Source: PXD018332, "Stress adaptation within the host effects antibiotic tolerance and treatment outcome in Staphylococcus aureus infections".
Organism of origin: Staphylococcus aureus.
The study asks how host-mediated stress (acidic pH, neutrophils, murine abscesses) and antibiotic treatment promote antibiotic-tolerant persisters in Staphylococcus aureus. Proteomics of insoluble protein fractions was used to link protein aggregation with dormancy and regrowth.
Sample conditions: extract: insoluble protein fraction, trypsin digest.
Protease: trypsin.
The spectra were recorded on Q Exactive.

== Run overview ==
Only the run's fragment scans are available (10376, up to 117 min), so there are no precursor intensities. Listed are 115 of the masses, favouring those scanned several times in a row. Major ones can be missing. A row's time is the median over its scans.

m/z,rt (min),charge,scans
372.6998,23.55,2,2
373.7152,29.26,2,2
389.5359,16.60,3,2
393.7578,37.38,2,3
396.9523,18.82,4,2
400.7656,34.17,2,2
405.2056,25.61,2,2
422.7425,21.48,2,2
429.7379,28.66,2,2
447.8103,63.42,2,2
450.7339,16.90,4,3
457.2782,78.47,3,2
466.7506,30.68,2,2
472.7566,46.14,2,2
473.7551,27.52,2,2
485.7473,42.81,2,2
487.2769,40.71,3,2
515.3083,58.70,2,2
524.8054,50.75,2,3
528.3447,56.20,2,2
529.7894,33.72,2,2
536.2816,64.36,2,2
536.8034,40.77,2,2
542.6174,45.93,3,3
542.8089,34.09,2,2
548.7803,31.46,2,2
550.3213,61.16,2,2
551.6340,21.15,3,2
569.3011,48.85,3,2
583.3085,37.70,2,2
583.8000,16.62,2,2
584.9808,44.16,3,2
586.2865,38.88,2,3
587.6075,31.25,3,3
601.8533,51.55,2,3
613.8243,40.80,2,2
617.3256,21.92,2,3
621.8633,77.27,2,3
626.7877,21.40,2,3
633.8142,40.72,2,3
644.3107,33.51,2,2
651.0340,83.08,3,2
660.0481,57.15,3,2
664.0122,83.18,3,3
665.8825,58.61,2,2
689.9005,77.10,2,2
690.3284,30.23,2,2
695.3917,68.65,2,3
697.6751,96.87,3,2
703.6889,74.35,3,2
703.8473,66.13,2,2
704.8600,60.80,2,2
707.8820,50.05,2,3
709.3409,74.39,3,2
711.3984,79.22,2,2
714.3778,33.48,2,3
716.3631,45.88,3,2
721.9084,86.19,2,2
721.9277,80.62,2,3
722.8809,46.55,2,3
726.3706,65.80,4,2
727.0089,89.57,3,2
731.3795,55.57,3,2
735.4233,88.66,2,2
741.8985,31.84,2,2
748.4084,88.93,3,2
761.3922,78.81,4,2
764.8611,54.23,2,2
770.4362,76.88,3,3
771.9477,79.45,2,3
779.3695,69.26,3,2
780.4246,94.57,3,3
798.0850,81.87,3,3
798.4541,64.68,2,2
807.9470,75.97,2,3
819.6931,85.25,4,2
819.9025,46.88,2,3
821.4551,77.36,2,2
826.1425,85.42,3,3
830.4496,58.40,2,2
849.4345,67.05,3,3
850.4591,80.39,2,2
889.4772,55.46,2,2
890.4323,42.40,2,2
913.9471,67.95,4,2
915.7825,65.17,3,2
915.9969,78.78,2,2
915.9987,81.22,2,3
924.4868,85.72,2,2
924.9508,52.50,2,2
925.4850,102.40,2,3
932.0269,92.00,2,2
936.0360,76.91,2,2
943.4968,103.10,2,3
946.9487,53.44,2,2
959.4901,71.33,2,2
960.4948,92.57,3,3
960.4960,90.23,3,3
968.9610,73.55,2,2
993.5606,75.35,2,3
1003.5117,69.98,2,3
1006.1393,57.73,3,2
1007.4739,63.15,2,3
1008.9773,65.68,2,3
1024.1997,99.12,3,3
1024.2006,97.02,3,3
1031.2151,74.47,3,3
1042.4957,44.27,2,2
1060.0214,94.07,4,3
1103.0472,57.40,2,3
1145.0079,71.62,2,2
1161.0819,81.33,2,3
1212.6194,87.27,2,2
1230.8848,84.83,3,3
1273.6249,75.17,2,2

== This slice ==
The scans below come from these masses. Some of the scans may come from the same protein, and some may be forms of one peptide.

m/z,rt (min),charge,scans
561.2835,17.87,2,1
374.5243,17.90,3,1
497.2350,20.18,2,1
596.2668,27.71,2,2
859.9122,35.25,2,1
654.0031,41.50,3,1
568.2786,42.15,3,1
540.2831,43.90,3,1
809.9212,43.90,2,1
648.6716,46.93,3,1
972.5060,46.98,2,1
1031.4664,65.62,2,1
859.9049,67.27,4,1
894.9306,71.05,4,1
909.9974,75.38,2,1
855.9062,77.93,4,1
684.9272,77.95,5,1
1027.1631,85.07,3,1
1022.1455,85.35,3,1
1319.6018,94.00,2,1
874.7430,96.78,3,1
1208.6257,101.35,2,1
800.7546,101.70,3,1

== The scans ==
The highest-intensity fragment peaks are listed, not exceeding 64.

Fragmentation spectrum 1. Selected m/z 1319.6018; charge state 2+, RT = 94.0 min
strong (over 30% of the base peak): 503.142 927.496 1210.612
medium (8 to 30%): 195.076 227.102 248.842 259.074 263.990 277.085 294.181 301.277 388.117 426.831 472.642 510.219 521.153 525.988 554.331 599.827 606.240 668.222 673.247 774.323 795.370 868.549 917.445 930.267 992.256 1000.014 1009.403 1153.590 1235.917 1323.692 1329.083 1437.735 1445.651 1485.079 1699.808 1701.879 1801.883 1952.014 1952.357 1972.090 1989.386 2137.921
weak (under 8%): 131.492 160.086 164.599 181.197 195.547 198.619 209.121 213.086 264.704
Fragment annotation: 294.181 y2 +FK, 554.331 y4 +FL, 927.496 y7 +PEF, 1153.590 y9 +PE, 1210.612 y10 +G, 1323.692 y11 +L, 1437.735 y12 +N, 277.085 b2 +EM[Oxidation], 521.153 b4 +ED, 213.086 b2-64, 259.074 b2-18, 388.117 b3-18, 503.142 b4-18, 673.247 b6-18, 774.323 b7-64, 227.102 internal PE
Proposed peptide: EM[Oxidation]EDLGFTDFNLGPEPEFFLFK, 0.90

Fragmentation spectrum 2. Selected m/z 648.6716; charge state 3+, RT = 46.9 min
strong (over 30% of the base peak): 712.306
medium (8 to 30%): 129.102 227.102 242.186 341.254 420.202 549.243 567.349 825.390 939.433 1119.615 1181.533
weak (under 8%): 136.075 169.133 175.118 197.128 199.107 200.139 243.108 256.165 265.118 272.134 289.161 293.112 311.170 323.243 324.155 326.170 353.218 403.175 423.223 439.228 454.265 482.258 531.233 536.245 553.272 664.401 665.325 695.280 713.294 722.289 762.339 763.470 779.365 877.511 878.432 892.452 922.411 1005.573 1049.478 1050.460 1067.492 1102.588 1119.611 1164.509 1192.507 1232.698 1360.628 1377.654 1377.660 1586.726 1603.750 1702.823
Fragment annotation: 175.118 y1 +R, 289.161 y2 +N, 420.202 y3 +M, 549.243 y4 +E, 712.306 y5 +Y, 825.390 y6 +I, 939.433 y7 +N, 1067.492 y8 +Q, 1181.533 y9 +N, 1377.660 y11 +PV, 1603.750 y13 +PE, 1702.823 y14 +V, 242.186 b2 +LK, 341.254 b3 +V, 567.349 b5 +PE, 664.401 b6 +P, 763.470 b7 +V, 877.511 b8 +N, 1005.573 b9 +Q, 1119.615 b10 +N, 1232.698 b11 +I, 272.134 y2-17, 403.175 y3-17, 531.233 y4-18, 695.280 y5-17, 922.411 y7-17, 1049.478 y8-18, 1050.460 y8-17, 1164.509 y9-17, 1360.628 y11-17, 1586.726 y13-17, 323.243 b3-18, 1102.588 b10-17, 169.133 internal VP-28, 197.128 internal VP, 199.107 internal PE-28, 227.102 internal PE, 243.108 internal NQ, 265.118 internal YE-28, 293.112 internal YE, 311.170 internal PVN, 324.155 internal PEP, 326.170 internal VPE, 423.223 internal VPEP, 439.228 internal PVNQ, 454.265 internal KVPE, 553.272 internal PVNQN, 665.325 internal PEPVNQ, 136.075 immonium Y
Proposed peptide: LKVPEPVNQNIYEMNR, 0.98

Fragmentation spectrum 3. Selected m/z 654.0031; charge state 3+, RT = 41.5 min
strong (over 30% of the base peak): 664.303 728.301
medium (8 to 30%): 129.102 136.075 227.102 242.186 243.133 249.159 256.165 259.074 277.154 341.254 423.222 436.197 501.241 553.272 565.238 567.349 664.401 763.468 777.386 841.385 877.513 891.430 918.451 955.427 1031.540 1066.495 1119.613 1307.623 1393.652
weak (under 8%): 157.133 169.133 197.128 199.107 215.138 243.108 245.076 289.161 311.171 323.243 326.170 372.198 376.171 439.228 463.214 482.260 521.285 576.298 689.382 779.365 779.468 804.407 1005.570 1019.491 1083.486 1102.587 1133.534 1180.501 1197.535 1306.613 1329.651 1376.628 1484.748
Against scan 2, this peptide measures about 15.99 Da heavier. The peaks in common include that scan's b3, b5, b6, b7, b8, b9, b10 and y2. Shifted by that mass: that scan's y3 to 436.197, y4 to 565.238, y5 to 728.301, y6 to 841.385, y7 to 955.427.
Fragment annotation: 289.161 y2 +NR, 436.197 y3 +M[Oxidation], 565.238 y4 +E, 728.301 y5 +Y, 841.385 y6 +I, 955.427 y7 +N, 1083.486 y8 +Q, 1197.535 y9 +N, 1393.652 y11 +PV, 242.186 b2 +LK, 341.254 b3 +V, 567.349 b5 +PE, 664.401 b6 +P, 763.468 b7 +V, 877.513 b8 +N, 1005.570 b9 +Q, 1119.613 b10 +N, 372.198 y3-64, 501.241 y4-64, 664.303 y5-64, 777.386 y6-64, 891.430 y7-64, 1019.491 y8-64, 1133.534 y9-64, 1180.501 y9-17, 1329.651 y11-64, 1376.628 y11-17, 323.243 b3-18, 1102.587 b10-17, 689.382 b12-18^2, 169.133 internal VP-28, 197.128 internal VP, 199.107 internal PE-28, 227.102 internal PE, 243.108 internal NQ, 249.159 internal IY-28, 277.154 internal IY, 311.171 internal PVN, 326.170 internal VPE, 423.222 internal VPEP, 439.228 internal PVNQ, 553.272 internal PVNQN, 136.075 immonium Y
Proposed peptide: LKVPEPVNQNIYEM[Oxidation]NR, 0.99

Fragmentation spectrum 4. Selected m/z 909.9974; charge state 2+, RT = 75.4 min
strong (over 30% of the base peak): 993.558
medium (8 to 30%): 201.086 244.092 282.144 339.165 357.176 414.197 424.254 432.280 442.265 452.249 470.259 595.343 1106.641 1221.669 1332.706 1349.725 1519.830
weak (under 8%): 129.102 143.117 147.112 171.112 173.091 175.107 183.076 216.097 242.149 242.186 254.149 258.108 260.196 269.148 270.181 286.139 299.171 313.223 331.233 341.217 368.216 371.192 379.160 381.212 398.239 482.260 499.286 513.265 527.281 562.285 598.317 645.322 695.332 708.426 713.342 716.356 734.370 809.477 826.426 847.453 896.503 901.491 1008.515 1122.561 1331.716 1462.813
Fragment annotation: 147.112 y1 +K, 260.196 y2 +L, 331.233 y3 +A, 432.280 y4 +T, 595.343 y5 +Y, 708.426 y6 +L, 809.477 y7 +T, 896.503 y8 +S, 993.558 y9 +P, 1106.641 y10 +L, 1221.669 y11 +D, 1349.725 y12 +Q, 1462.813 y13 +I, 1519.830 y14 +G, 201.086 b2 +EA, 357.176 b4 +VG, 470.259 b5 +I, 598.317 b6 +Q, 713.342 b7 +D, 826.426 b8 +L, 129.102 y1-18, 242.186 y2-18, 313.223 y3-18, 1331.716 y12-18, 1332.706 y12-17, 183.076 b2-18, 282.144 b3-18, 339.165 b4-18, 452.249 b5-18, 695.332 b7-18, 173.091 a2, 442.265 a5, 143.117 internal AV-28, 171.112 internal AV, 216.097 internal QD-28, 242.149 internal IQ, 244.092 internal QD, 270.181 internal VGI, 286.139 internal PST, 299.171 internal GIQ, 341.217 internal AVGI, 398.239 internal VGIQ, 414.197 internal GIQD, 562.285 internal PSTLY
Proposed peptide: EAVGIQDLPSTLYTALK, 0.99

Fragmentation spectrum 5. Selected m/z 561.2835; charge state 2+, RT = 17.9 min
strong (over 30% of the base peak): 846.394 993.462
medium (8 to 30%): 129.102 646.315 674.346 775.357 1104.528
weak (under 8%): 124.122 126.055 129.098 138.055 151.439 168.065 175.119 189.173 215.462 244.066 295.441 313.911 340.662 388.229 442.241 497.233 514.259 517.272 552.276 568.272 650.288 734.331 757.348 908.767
Fragment annotation: 175.119 y1 +R, 388.229 y3 +NV, 517.272 y4 +E, 646.315 y5 +E, 775.357 y6 +E, 846.394 y7 +A, 993.462 y8 +F, 497.233 y8^2, 734.331 b6, 757.348 y6-18, 552.276 prec-18^2
Proposed peptide: KFAEEENVR, 0.99

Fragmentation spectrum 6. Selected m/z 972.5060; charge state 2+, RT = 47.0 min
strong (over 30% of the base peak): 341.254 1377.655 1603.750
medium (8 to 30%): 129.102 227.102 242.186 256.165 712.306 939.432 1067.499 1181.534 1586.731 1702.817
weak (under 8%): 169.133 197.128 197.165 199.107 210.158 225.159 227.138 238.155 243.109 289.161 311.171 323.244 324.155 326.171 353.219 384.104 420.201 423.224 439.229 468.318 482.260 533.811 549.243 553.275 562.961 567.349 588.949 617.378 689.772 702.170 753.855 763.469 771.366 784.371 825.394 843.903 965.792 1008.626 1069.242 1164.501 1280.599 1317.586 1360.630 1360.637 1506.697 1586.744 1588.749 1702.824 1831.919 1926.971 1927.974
Same neutral mass as scan 2, in a different charge state and at about the same time. Recurring here: that scan's y5, y6, y7, y8, y9, y11, y13 and y14.
Fragment annotation: 289.161 y2 +NR, 420.201 y3 +M, 549.243 y4 +E, 712.306 y5 +Y, 825.394 y6 +I, 939.432 y7 +N, 1067.499 y8 +Q, 1181.534 y9 +N, 1280.599 y10 +V, 1377.655 y11 +P, 1506.697 y12 +E, 753.855 y12^2, 1603.750 y13 +P, 1702.824 y14 +V, 242.186 b2 +LK, 341.254 b3 +V, 567.349 b5 +PE, 763.469 b7 +PV, 1164.501 y9-17, 1360.630 y11-17, 1586.731 y13-17, 225.159 b2-17, 323.244 b3-18, 169.133 internal VP-28, 197.128 internal VP, 199.107 internal PE-28, 227.102 internal PE, 243.109 internal NQ, 311.171 internal PVN, 324.155 internal PEP, 326.171 internal VPE, 423.224 internal VPEP, 439.229 internal PVNQ, 553.275 internal PVNQN
Proposed peptide: LKVPEPVNQNIYEMNR, 0.99

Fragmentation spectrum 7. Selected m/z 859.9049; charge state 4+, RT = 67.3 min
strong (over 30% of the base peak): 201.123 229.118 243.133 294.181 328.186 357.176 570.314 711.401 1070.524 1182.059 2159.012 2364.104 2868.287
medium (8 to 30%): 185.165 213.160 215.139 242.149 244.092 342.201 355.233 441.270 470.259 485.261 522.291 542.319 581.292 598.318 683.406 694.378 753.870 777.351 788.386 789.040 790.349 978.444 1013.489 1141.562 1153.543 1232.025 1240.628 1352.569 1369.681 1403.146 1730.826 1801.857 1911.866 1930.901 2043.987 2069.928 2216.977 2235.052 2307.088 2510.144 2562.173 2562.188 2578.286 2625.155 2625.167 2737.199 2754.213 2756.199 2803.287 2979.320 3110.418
Fragment annotation: 294.181 y2 +FK, 522.291 y4 +ID, 788.386 y6 +HE, 1070.524 y9 +PGQ, 1141.562 y10 +A, 1240.628 y11 +V, 1369.681 y12 +E, 753.870 y13^2 +H, 1730.826 y15 +SH, 1801.857 y16 +A, 2043.987 y18 +IE, 2159.012 y19 +D, 1153.543 y20^2 +F, 1182.059 y21^2 +G, 2510.144 y22 +M[Oxidation], 2625.167 y23 +D, 2754.213 y24 +E, 229.118 b2 +DI, 328.186 b3 +V, 441.270 b4 +L, 570.314 b5 +E, 1013.489 y18-18^2, 2737.199 y24-17, 2803.287 y25-64, 2979.320 y26-17, 201.123 a2, 542.319 a5, 185.165 internal IV-28, 213.160 internal IV, 215.139 internal LE-28, 243.133 internal LE, 342.201 internal VLE, 485.261 internal LELE
Proposed peptide: DIVLELEDM[Oxidation]GFDIEASHHEVAPGQHEIDFK, 0.99

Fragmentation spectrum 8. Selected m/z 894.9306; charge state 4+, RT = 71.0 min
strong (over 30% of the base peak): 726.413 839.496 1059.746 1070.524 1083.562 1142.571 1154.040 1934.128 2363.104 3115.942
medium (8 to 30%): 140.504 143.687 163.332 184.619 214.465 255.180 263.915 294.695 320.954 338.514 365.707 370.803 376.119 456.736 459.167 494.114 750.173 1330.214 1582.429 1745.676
Fragment annotation: 1070.524 y9, 2363.104 y21, 726.413 b6, 839.496 b7 +L, 1083.562 b9 +ED, 376.119 internal EDM
Proposed peptide: RDIVLELEDMGFDIEASHHEVAPGQHEIDFK, 0.60

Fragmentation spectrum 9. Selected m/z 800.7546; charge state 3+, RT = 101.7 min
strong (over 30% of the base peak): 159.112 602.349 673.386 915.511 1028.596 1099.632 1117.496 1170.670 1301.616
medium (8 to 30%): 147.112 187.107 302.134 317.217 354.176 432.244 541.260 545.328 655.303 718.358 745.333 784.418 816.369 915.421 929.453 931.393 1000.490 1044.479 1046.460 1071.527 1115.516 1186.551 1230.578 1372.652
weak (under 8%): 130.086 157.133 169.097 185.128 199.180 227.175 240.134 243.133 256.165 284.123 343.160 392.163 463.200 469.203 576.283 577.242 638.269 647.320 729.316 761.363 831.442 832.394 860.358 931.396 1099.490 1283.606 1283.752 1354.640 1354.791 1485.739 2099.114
Fragment annotation: 147.112 y1 +K, 317.217 y3 +GI, 159.112 y3^2, 432.244 y4 +D, 545.328 y5 +L, 602.349 y6 +G, 673.386 y7 +A, 915.511 y9 +LE, 1028.596 y10 +I, 1099.632 y11 +A, 1170.670 y12 +A, 1283.752 y13 +L, 1354.791 y14 +A, 2099.114 y21, 187.107 b2 +SV, 302.134 b3 +D, 541.260 b6 +PAA, 655.303 b7 +N, 915.421 b9 +PY, 1046.460 b10 +M, 1117.496 b11 +A, 1230.578 b12 +L, 1301.616 b13 +A, 1372.652 b14 +A, 1485.739 b15 +I, 130.086 y1-17, 784.418 y8-18, 169.097 b2-18, 284.123 b3-18, 1099.490 b11-18, 1283.606 b13-18, 1354.640 b14-18, 157.133 internal AL-28, 185.128 internal AL, 199.180 internal IL-28, 227.175 internal IL, 240.134 internal PAA, 243.133 internal LE, 256.165 internal ALA, 343.160 internal GLDG, 354.176 internal PAAN, 392.163 internal PYM, 463.200 internal PYMA, 576.283 internal PYMAL, 647.320 internal PYMALA
Proposed peptide: SVDPAANPYMALAAILEAGLDGIK, 0.99

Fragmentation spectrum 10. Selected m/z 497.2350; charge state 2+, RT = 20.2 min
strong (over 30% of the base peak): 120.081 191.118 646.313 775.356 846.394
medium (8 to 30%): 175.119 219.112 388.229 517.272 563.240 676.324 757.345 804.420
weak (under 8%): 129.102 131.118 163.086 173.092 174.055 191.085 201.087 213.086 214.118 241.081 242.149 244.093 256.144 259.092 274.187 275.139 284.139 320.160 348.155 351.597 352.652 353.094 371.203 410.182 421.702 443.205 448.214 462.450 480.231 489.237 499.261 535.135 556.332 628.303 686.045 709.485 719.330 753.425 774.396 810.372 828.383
Compared with scan 5, this peptide measures about 128.10 Da lighter. Recurring here: scan 5's y1, y3, y4, y5, y6 and y7.
Fragment annotation: 175.119 y1 +R, 274.187 y2 +V, 388.229 y3 +N, 517.272 y4 +E, 646.313 y5 +E, 775.356 y6 +E, 846.394 y7 +A, 219.112 b2 +FA, 348.155 b3 +E, 371.203 y3-17, 499.261 y4-18, 628.303 y5-18, 757.345 y6-18, 828.383 y7-18, 191.118 a2, 320.160 a3, 173.092 internal AE-28, 201.087 internal AE, 214.118 internal NV, 241.081 internal EE-18, 244.093 internal EN, 259.092 internal EE, 120.081 immonium F
Proposed peptide: FAEEENVR, 0.99

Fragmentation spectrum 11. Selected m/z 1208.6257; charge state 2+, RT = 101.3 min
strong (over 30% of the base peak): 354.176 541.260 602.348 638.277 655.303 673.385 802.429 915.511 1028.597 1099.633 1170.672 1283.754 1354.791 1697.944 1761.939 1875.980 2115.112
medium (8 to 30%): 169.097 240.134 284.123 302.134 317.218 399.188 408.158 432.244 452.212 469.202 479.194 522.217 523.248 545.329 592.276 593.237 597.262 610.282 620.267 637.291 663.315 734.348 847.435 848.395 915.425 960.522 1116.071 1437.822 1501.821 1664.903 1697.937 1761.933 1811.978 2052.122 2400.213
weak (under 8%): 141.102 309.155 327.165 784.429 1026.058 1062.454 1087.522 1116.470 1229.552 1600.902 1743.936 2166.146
Relative to scan 9, this peptide measures about 15.99 Da heavier. Recurring here: that scan's y6, y7, y9, y10, y11, y12, y13 and y14. Shifted by that mass: that scan's b10 to 1062.454, y21 to 2115.112.
Fragment annotation: 317.218 y3 +GIK, 432.244 y4 +D, 545.329 y5 +L, 602.348 y6 +G, 673.385 y7 +A, 802.429 y8 +E, 915.511 y9 +L, 1028.597 y10 +I, 1099.633 y11 +A, 1170.672 y12 +A, 1283.754 y13 +L, 1354.791 y14 +A, 1501.821 y15 +M[Oxidation], 1664.903 y16 +Y, 1761.939 y17 +P, 1875.980 y18 +N, 2115.112 y21 +PAA, 302.134 b3 +SVD, 399.188 b4 +P, 541.260 b6 +AA, 655.303 b7 +N, 915.425 b9 +PY, 1062.454 b10 +M[Oxidation], 1437.822 y15-64, 1697.944 y17-64, 1743.936 y17-18, 1811.978 y18-64, 2166.146 y22-64, 169.097 b2-18, 284.123 b3-18, 452.212 b5-18, 523.248 b6-18, 637.291 b7-18, 638.277 b7-17, 734.348 b8-18, 1116.470 b11-17, 1229.552 b12-17, 240.134 internal PAA, 354.176 internal PAAN, 408.158 internal PYM[Oxidation], 479.194 internal PYM[Oxidation]A, 592.276 internal PYM[Oxidation]AL, 663.315 internal PYM[Oxidation]ALA
Proposed peptide: SVDPAANPYM[Oxidation]ALAAILEAGLDGIK, 0.99

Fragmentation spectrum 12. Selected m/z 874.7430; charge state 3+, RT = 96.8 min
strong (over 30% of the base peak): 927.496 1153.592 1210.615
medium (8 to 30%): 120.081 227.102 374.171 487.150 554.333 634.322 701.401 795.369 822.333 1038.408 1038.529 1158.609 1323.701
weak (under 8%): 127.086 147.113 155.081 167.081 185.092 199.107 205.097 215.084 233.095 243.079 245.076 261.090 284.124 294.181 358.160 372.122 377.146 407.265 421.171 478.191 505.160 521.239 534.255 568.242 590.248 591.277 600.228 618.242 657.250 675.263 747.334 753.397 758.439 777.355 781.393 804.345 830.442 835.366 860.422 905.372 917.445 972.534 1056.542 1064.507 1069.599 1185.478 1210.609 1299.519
Relative to scan 1, this peptide measures about 15.98 Da lighter. The peaks in common include that scan's y2, y4, y7, y9, y10 and y11. Shifted by that mass: scan 1's b4 to 505.160.
Fragment annotation: 147.113 y1 +K, 294.181 y2 +F, 407.265 y3 +L, 554.333 y4 +F, 701.401 y5 +F, 830.442 y6 +E, 927.496 y7 +P, 1056.542 y8 +E, 1153.592 y9 +P, 1210.615 y10 +G, 1323.701 y11 +L, 261.090 b2 +EM, 505.160 b4 +ED, 618.242 b5 +L, 675.263 b6 +G, 822.333 b7 +F, 1038.408 b9 +TD, 1185.478 b10 +F, 1299.519 b11 +N, 1038.529 y8-18, 243.079 b2-18, 372.122 b3-18, 487.150 b4-18, 600.228 b5-18, 657.250 b6-18, 905.372 b8-18, 233.095 a2, 590.248 a5, 127.086 internal GP-28, 155.081 internal GP, 199.107 internal PE-28, 205.097 internal GF, 227.102 internal PE, 245.076 internal ED, 284.124 internal GPE, 358.160 internal EDL, 374.171 internal PEF, 377.146 internal DFN, 421.171 internal GFTD, 478.191 internal TDFN, 521.239 internal PEFF, 634.322 internal PEFFL, 747.334 internal PEPEFF, 781.393 internal PEFFLF, 120.081 immonium F
Proposed peptide: EMEDLGFTDFNLGPEPEFFLFK, 0.99

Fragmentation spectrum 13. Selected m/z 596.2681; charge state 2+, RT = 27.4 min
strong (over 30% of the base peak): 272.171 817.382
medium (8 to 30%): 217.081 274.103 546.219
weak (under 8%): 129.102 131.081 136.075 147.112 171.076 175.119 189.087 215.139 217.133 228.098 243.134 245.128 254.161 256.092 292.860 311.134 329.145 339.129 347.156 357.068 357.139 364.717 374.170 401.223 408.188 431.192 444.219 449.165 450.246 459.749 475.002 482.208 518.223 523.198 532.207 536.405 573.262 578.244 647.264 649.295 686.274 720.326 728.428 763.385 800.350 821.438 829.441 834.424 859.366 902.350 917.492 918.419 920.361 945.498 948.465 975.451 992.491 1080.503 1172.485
Fragment annotation: 175.119 y1 +R, 272.171 y2 +P, 444.219 y4 +GD, 573.262 y5 +E, 720.326 y6 +F, 817.382 y7 +P, 975.451 y9 +GT, 217.081 b2 +TD, 274.103 b3 +G, 920.361 b9, 254.161 y2-18, 800.350 y7-17, 256.092 b3-18, 357.139 b4-18, 902.350 b9-18, 189.087 a2, 217.133 internal PF-28, 245.128 internal PF, 374.170 internal PFE, 431.192 internal PFEG, 449.165 internal FEGD, 546.219 internal PFEGD
Proposed peptide: TDGTPFEGDPR, 0.99

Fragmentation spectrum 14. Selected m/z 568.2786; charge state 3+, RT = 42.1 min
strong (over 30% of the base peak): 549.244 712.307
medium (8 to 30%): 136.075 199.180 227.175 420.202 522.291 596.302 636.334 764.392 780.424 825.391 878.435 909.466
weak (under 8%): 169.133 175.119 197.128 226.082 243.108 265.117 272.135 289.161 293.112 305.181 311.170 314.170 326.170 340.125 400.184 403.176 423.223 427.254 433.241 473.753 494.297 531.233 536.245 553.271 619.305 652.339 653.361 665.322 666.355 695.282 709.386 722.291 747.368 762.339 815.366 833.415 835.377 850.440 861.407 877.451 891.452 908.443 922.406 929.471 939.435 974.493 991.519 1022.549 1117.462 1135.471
Against scan 2, the neutral mass is about 241.18 Da lighter. Recurring here: that scan's y1, y2, y3, y4, y5, y6 and y7. Moved by the same mass: scan 2's b5 to 326.170 (b3 here), b6 to 423.223 (b4 here), b7 to 522.291 (b5 here), b8 to 636.334 (b6 here), b9 to 764.392 (b7 here).
Fragment annotation: 175.119 y1 +R, 289.161 y2 +N, 420.202 y3 +M, 549.244 y4 +E, 712.307 y5 +Y, 825.391 y6 +I, 939.435 y7 +N, 197.128 b2 +VP, 326.170 b3 +E, 423.223 b4 +P, 522.291 b5 +V, 636.334 b6 +N, 764.392 b7 +Q, 878.435 b8 +N, 991.519 b9 +I, 272.135 y2-17, 403.176 y3-17, 531.233 y4-18, 695.282 y5-17, 922.406 y7-17, 619.305 b6-17, 747.368 b7-17, 861.407 b8-17, 974.493 b9-17, 169.133 a2, 494.297 a5, 850.440 a8, 243.108 internal NQ, 265.117 internal YE-28, 293.112 internal YE, 311.170 internal PVN, 553.271 internal PVNQN, 665.322 internal PEPVNQ, 666.355 internal PVNQNI, 136.075 immonium Y
Proposed peptide: VPEPVNQNIYEMNR, 0.95

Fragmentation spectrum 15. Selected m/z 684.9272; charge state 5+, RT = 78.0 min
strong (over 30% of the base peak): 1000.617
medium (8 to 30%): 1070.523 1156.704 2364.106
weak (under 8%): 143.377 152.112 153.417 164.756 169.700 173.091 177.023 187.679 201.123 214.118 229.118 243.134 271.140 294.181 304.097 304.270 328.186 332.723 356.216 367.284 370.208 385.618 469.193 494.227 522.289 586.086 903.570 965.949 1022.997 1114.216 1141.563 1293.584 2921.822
Against scan 7, this peptide measures about 15.99 Da lighter. Shared peaks include scan 7's b2, b3, y2, y4, y9 and y10.
Fragment annotation: 294.181 y2 +FK, 522.289 y4 +ID, 1070.523 y9, 1141.563 y10 +A, 965.949 y17^2, 229.118 b2 +DI, 328.186 b3 +V, 201.123 a2
Proposed peptide: DIVLELEDMGFDIEASHHEVAPGQHEIDFK, 0.60
Probably mixed in: NVGVPALVVFLNK (2+), giving 214.118 b2, 271.140 b3, 370.208 b4, 1000.617 y9, 1156.704 y11

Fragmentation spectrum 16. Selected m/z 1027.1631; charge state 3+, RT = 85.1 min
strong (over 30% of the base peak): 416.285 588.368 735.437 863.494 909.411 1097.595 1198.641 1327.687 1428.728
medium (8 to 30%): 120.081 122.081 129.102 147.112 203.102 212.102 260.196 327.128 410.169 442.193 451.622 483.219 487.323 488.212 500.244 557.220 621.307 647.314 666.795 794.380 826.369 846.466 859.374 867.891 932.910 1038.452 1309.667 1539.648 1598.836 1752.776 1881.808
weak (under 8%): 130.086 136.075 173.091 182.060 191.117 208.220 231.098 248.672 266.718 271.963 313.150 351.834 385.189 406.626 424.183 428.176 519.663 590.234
Fragment annotation: 147.112 y1 +K, 260.196 y2 +L, 416.285 y4 +GV, 487.323 y5 +A, 588.368 y6 +T, 735.437 y7 +F, 863.494 y8 +Q, 1097.595 y10 +AY, 1198.641 y11 +T, 1327.687 y12 +E, 1428.728 y13 +T, 1598.836 y15 +GL, 500.244 b5, 647.314 b6 +F, 794.380 b7 +F, 909.411 b8 +D, 826.369 b15^2, 1752.776 b16 +T, 1881.808 b17 +E, 129.102 y1-18, 130.086 y1-17, 846.466 y8-17, 1309.667 y12-18, 483.219 b5-17, 666.795 b12-18^2, 867.891 b16-18^2, 932.910 b17-17^2, 173.091 internal TA, 203.102 internal TE-28, 212.102 internal PN, 231.098 internal TE, 313.150 internal PNT, 327.128 internal DPN, 410.169 internal FFD, 428.176 internal DPNT, 442.193 internal PNTE, 120.081 immonium F, 136.075 immonium Y
Proposed peptide: GKENAFFDPNTEMGLTETAYQFTAGVLK, 0.99

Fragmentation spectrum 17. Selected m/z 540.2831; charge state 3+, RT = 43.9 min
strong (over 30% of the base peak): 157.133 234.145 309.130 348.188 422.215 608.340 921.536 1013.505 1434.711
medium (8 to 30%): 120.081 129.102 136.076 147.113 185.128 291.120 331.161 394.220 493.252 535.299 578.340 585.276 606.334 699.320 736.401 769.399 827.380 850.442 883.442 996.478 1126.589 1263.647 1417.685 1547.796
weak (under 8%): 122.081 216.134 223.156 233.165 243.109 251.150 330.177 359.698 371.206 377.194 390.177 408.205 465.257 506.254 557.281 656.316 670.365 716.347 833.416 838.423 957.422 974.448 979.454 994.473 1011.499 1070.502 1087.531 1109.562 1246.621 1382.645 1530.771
Fragment annotation: 147.113 y1 +K, 234.145 y2 +S, 348.188 y3 +N, 608.340 y5 +FI, 736.401 y6 +Q, 850.442 y7 +N, 1013.505 y8 +Y, 1126.589 y9 +I, 1263.647 y10 +H, 1434.711 y12 +GN, 1547.796 y13 +L, 185.128 b2 +AL, 493.252 b5 +GNH, 606.334 b6 +I, 769.399 b7 +Y, 883.442 b8 +N, 1011.499 b9 +Q, 506.254 b9^2, 129.102 y1-18, 216.134 y2-18, 330.177 y3-18, 331.161 y3-17, 359.698 y6-18^2, 833.416 y7-17, 996.478 y8-17, 1109.562 y9-17, 1246.621 y10-17, 1417.685 y12-17, 1530.771 y13-17, 994.473 b9-17, 157.133 a2, 465.257 a5, 578.340 a6, 223.156 internal HI-28, 243.109 internal NQ, 251.150 internal HI, 309.130 internal GNH, 390.177 internal NQF, 422.215 internal LGNH, 120.081 immonium F, 136.076 immonium Y
Proposed peptide: ALGNHIYNQFINSK, 0.99

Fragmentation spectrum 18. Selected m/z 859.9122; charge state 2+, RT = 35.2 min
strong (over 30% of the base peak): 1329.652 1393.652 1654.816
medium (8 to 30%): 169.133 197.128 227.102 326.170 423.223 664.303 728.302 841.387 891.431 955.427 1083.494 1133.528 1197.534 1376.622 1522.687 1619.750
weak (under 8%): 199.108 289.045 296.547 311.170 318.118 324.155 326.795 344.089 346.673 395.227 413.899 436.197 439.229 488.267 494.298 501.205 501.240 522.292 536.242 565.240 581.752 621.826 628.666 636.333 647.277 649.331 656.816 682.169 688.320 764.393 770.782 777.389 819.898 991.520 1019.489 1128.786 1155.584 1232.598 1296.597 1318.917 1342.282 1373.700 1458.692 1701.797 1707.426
Relative to scan 14, this peptide measures about 16.00 Da heavier. Recurring here: that scan's b2, b3, b4, b5, b6, b7 and b9. Shifted by that mass: that scan's y3 to 436.197, y4 to 565.240, y5 to 728.302, y6 to 841.387, y7 to 955.427.
Fragment annotation: 436.197 y3 +M[Oxidation]NR, 565.240 y4 +E, 728.302 y5 +Y, 841.387 y6 +I, 955.427 y7 +N, 1083.494 y8 +Q, 1197.534 y9 +N, 1296.597 y10 +V, 1393.652 y11 +P, 1522.687 y12 +E, 1619.750 y13 +P, 197.128 b2 +VP, 326.170 b3 +E, 423.223 b4 +P, 522.292 b5 +V, 636.333 b6 +N, 764.393 b7 +Q, 991.520 b9 +NI, 501.240 y4-64, 664.303 y5-64, 777.389 y6-64, 891.431 y7-64, 1019.489 y8-64, 1133.528 y9-64, 1232.598 y10-64, 1329.652 y11-64, 1376.622 y11-17, 688.320 y11-18^2, 1458.692 y12-64, 169.133 a2, 395.227 a4, 494.298 a5, 199.108 internal PE-28, 227.102 internal PE, 311.170 internal PVN, 324.155 internal PEP, 439.229 internal PVNQ
Proposed peptide: VPEPVNQNIYEM[Oxidation]NR, 0.99

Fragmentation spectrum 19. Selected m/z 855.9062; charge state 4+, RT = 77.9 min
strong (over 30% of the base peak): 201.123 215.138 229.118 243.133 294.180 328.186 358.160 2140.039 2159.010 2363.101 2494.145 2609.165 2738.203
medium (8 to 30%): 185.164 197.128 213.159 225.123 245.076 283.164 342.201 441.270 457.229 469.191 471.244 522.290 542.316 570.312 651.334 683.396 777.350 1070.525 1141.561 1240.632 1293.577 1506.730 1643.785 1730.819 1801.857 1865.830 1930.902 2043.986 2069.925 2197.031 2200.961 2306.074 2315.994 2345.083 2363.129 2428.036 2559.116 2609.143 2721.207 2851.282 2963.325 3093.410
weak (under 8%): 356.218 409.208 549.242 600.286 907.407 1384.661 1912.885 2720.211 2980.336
Relative to scan 7, the neutral mass is about 15.99 Da lighter. Recurring here: scan 7's y4, y9, y10, y11, y15, y16, y18 and y19. Moved by the same mass: that scan's y22 to 2494.145, y23 to 2609.165, y24 to 2738.203.
Fragment annotation: 294.180 y2 +FK, 409.208 y3 +D, 522.290 y4 +I, 651.334 y5 +E, 1070.525 y9, 1141.561 y10 +A, 1240.632 y11 +V, 457.229 y12^3 +E, 1506.730 y13 +H, 1643.785 y14 +H, 1730.819 y15 +S, 1801.857 y16 +A, 1930.902 y17 +E, 2043.986 y18 +I, 2159.010 y19 +D, 2306.074 y20 +F, 2363.101 y21 +G, 2494.145 y22 +M, 2609.165 y23 +D, 2738.203 y24 +E, 2851.282 y25 +L, 2980.336 y26 +E, 3093.410 y27 +L, 229.118 b2 +DI, 328.186 b3 +V, 441.270 b4 +L, 570.312 b5 +E, 683.396 b6 +L, 1912.885 y17-18, 2345.083 y21-18, 2720.211 y24-18, 2963.325 y26-17, 201.123 a2, 542.316 a5, 185.164 internal IV-28, 213.159 internal IV, 215.138 internal LE-28, 225.123 internal LE-18, 243.133 internal LE, 245.076 internal ED, 342.201 internal VLE, 356.218 internal LEL, 358.160 internal LED, 549.242 internal PGQHE, 2721.207 y24-18 M+1
Proposed peptide: DIVLELEDMGFDIEASHHEVAPGQHEIDFK, 0.99

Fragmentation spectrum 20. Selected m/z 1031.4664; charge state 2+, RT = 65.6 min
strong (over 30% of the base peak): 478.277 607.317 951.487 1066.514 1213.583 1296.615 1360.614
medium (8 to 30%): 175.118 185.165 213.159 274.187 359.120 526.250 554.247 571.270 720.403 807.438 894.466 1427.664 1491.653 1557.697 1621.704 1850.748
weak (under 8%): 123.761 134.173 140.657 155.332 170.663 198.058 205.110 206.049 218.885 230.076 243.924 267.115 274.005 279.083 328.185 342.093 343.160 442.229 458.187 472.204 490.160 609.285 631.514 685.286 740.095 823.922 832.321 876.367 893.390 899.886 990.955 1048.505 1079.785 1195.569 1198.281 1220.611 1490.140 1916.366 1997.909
Fragment annotation: 175.118 y1 +R, 274.187 y2 +V, 478.277 y4 +GF, 607.317 y5 +E, 720.403 y6 +I, 807.438 y7 +S, 894.466 y8 +S, 951.487 y9 +G, 1066.514 y10 +D, 1213.583 y11 +F, 1360.614 y12 +M[Oxidation], 1491.653 y13 +M, 213.159 b2 +VL, 328.185 b3 +D, 442.229 b4 +N, 571.270 b5 +E, 1048.505 y10-18, 1195.569 y11-18, 1296.615 y12-64, 1427.664 y13-64, 554.247 b5-17, 685.286 b6-17, 832.321 b7-17, 185.165 a2, 230.076 internal DN, 279.083 internal MM[Oxidation], 343.160 internal LDN, 359.120 internal DNE, 472.204 internal LDNE, 490.160 internal DNEM
Proposed peptide: VLDNEMM[Oxidation]FDGSSIEGFVR, 0.99

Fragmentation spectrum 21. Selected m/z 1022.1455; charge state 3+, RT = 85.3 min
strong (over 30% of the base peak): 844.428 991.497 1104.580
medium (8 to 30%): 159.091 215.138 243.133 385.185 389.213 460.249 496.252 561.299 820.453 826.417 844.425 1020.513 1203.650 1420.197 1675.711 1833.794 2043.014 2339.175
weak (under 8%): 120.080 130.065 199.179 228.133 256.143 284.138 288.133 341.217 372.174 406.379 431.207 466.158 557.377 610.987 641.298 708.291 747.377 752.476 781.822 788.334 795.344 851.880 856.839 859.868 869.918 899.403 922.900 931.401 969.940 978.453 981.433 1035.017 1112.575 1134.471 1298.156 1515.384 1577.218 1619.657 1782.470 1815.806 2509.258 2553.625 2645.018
Fragment annotation: 389.213 y4, 460.249 y5 +A, 561.299 y6 +T, 747.377 y7 +W, 844.428 y8 +P, 991.497 y9 +F, 496.252 y9^2, 1104.580 y10 +I, 1203.650 y11 +V, 243.133 b2 +IE, 372.174 b3 +E, 1134.471 b9, 1675.711 b14, 931.401 b15^2 +W, 826.417 y8-18, 215.138 a2, 256.143 internal PW-28, 284.138 internal PW, 288.133 internal TW, 385.185 internal PWT, 431.207 internal FPW, 641.298 internal PWTAGQ, 120.080 immonium F, 159.091 immonium W
Proposed peptide: IEESDM[Oxidation]YLHPDLDTWVIFPWTAGQGK, 0.90

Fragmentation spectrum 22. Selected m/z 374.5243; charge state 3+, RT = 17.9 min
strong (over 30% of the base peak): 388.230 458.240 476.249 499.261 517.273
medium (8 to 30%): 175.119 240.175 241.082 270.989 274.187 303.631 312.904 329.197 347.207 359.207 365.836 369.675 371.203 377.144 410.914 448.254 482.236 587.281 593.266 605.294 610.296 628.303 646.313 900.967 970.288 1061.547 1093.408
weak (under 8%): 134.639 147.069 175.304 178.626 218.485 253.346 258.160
Same neutral mass as scan 5, at another charge and at about the same time. Recurring here: that scan's y1, y3, y4 and y5.
Fragment annotation: 175.119 y1 +R, 274.187 y2 +V, 388.230 y3 +N, 517.273 y4 +E, 646.313 y5 +E, 347.207 b3 +KFA, 476.249 b4 +E, 605.294 b5 +E, 371.203 y3-17, 499.261 y4-18, 628.303 y5-18, 258.160 b2-18, 329.197 b3-18, 458.240 b4-18, 587.281 b5-18, 448.254 a4
Proposed peptide: KFAEEENVR, 0.99

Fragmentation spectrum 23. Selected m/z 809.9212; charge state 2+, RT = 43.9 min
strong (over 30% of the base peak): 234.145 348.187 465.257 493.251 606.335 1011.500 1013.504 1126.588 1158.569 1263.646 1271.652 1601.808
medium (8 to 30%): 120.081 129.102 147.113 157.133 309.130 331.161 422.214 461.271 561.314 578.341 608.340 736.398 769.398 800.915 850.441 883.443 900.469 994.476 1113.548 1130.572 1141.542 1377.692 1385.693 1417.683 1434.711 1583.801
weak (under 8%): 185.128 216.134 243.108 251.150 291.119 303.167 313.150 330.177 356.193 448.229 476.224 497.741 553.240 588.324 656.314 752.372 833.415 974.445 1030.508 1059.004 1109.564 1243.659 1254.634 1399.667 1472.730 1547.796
The same neutral mass as scan 17, at another charge and at about the same time. Recurring here: scan 17's y5, y6, y7, y8, y9, y10, y12 and y13.
Fragment annotation: 147.113 y1 +K, 234.145 y2 +S, 348.187 y3 +N, 461.271 y4 +I, 608.340 y5 +F, 736.398 y6 +Q, 850.441 y7 +N, 1013.504 y8 +Y, 1126.588 y9 +I, 1263.646 y10 +H, 1377.692 y11 +N, 1434.711 y12 +G, 1547.796 y13 +L, 185.128 b2 +AL, 356.193 b4 +GN, 493.251 b5 +H, 606.335 b6 +I, 769.398 b7 +Y, 883.443 b8 +N, 1011.500 b9 +Q, 1158.569 b10 +F, 1271.652 b11 +I, 1385.693 b12 +N, 1472.730 b13 +S, 129.102 y1-18, 216.134 y2-18, 330.177 y3-18, 331.161 y3-17, 833.415 y7-17, 1109.564 y9-17, 1417.683 y12-17, 476.224 b5-17, 588.324 b6-18, 752.372 b7-17, 994.476 b9-17, 497.741 b9-17^2, 1141.542 b10-17, 1254.634 b11-17, 157.133 a2, 465.257 a5, 578.341 a6, 1130.572 a10, 1243.659 a11, 800.915 prec-18^2, 243.108 internal NQ, 251.150 internal HI, 309.130 internal GNH, 422.214 internal LGNH, 553.240 internal YNQF, 120.081 immonium F
Proposed peptide: ALGNHIYNQFINSK, 0.99

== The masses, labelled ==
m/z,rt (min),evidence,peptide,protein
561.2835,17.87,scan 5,KFAEEENVR,glnA
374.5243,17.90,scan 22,KFAEEENVR,glnA
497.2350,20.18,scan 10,FAEEENVR,glnA
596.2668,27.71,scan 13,TDGTPFEGDPR,glnA
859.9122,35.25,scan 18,VPEPVNQNIYEM[Oxidation]NR,glnA
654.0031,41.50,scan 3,LKVPEPVNQNIYEM[Oxidation]NR,glnA
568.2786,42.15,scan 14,VPEPVNQNIYEMNR,glnA
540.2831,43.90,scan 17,ALGNHIYNQFINSK,glnA
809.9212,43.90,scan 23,ALGNHIYNQFINSK,glnA
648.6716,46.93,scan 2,LKVPEPVNQNIYEMNR,glnA
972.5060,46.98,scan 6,LKVPEPVNQNIYEMNR,glnA
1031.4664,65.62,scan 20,VLDNEMM[Oxidation]FDGSSIEGFVR,glnA
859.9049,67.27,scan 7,DIVLELEDM[Oxidation]GFDIEASHHEVAPGQHEIDFK,glnA
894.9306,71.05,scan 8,RDIVLELEDMGFDIEASHHEVAPGQHEIDFK (uncertain),"glnA, if the peptide is right"
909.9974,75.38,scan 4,EAVGIQDLPSTLYTALK,glnA
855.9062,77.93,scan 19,DIVLELEDMGFDIEASHHEVAPGQHEIDFK,glnA
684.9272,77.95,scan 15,DIVLELEDMGFDIEASHHEVAPGQHEIDFK (uncertain),"glnA, if the peptide is right"
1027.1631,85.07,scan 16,GKENAFFDPNTEMGLTETAYQFTAGVLK,glnA
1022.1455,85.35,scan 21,IEESDM[Oxidation]YLHPDLDTWVIFPWTAGQGK,glnA
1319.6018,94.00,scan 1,EM[Oxidation]EDLGFTDFNLGPEPEFFLFK,glnA
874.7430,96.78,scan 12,EMEDLGFTDFNLGPEPEFFLFK,glnA
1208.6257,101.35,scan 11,SVDPAANPYM[Oxidation]ALAAILEAGLDGIK,glnA
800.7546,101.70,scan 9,SVDPAANPYMALAAILEAGLDGIK,glnA

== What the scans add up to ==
- Scans 1, 2, 3, 4, 5, 6, 7, 9, 10, 11, 12, 13, 14, 16, 17, 18, 19, 20, 21, 22 and 23: 13 peptides of Glutamine synthetase (glnA, P0A040). These scans cover residues 13-21, 47-90, 101-111, 120-141, 173-202, 255-282, 338-361, 364-379, 383-399 and 410-423 of its 446 residues. Scans 8 and 15 may belong here too.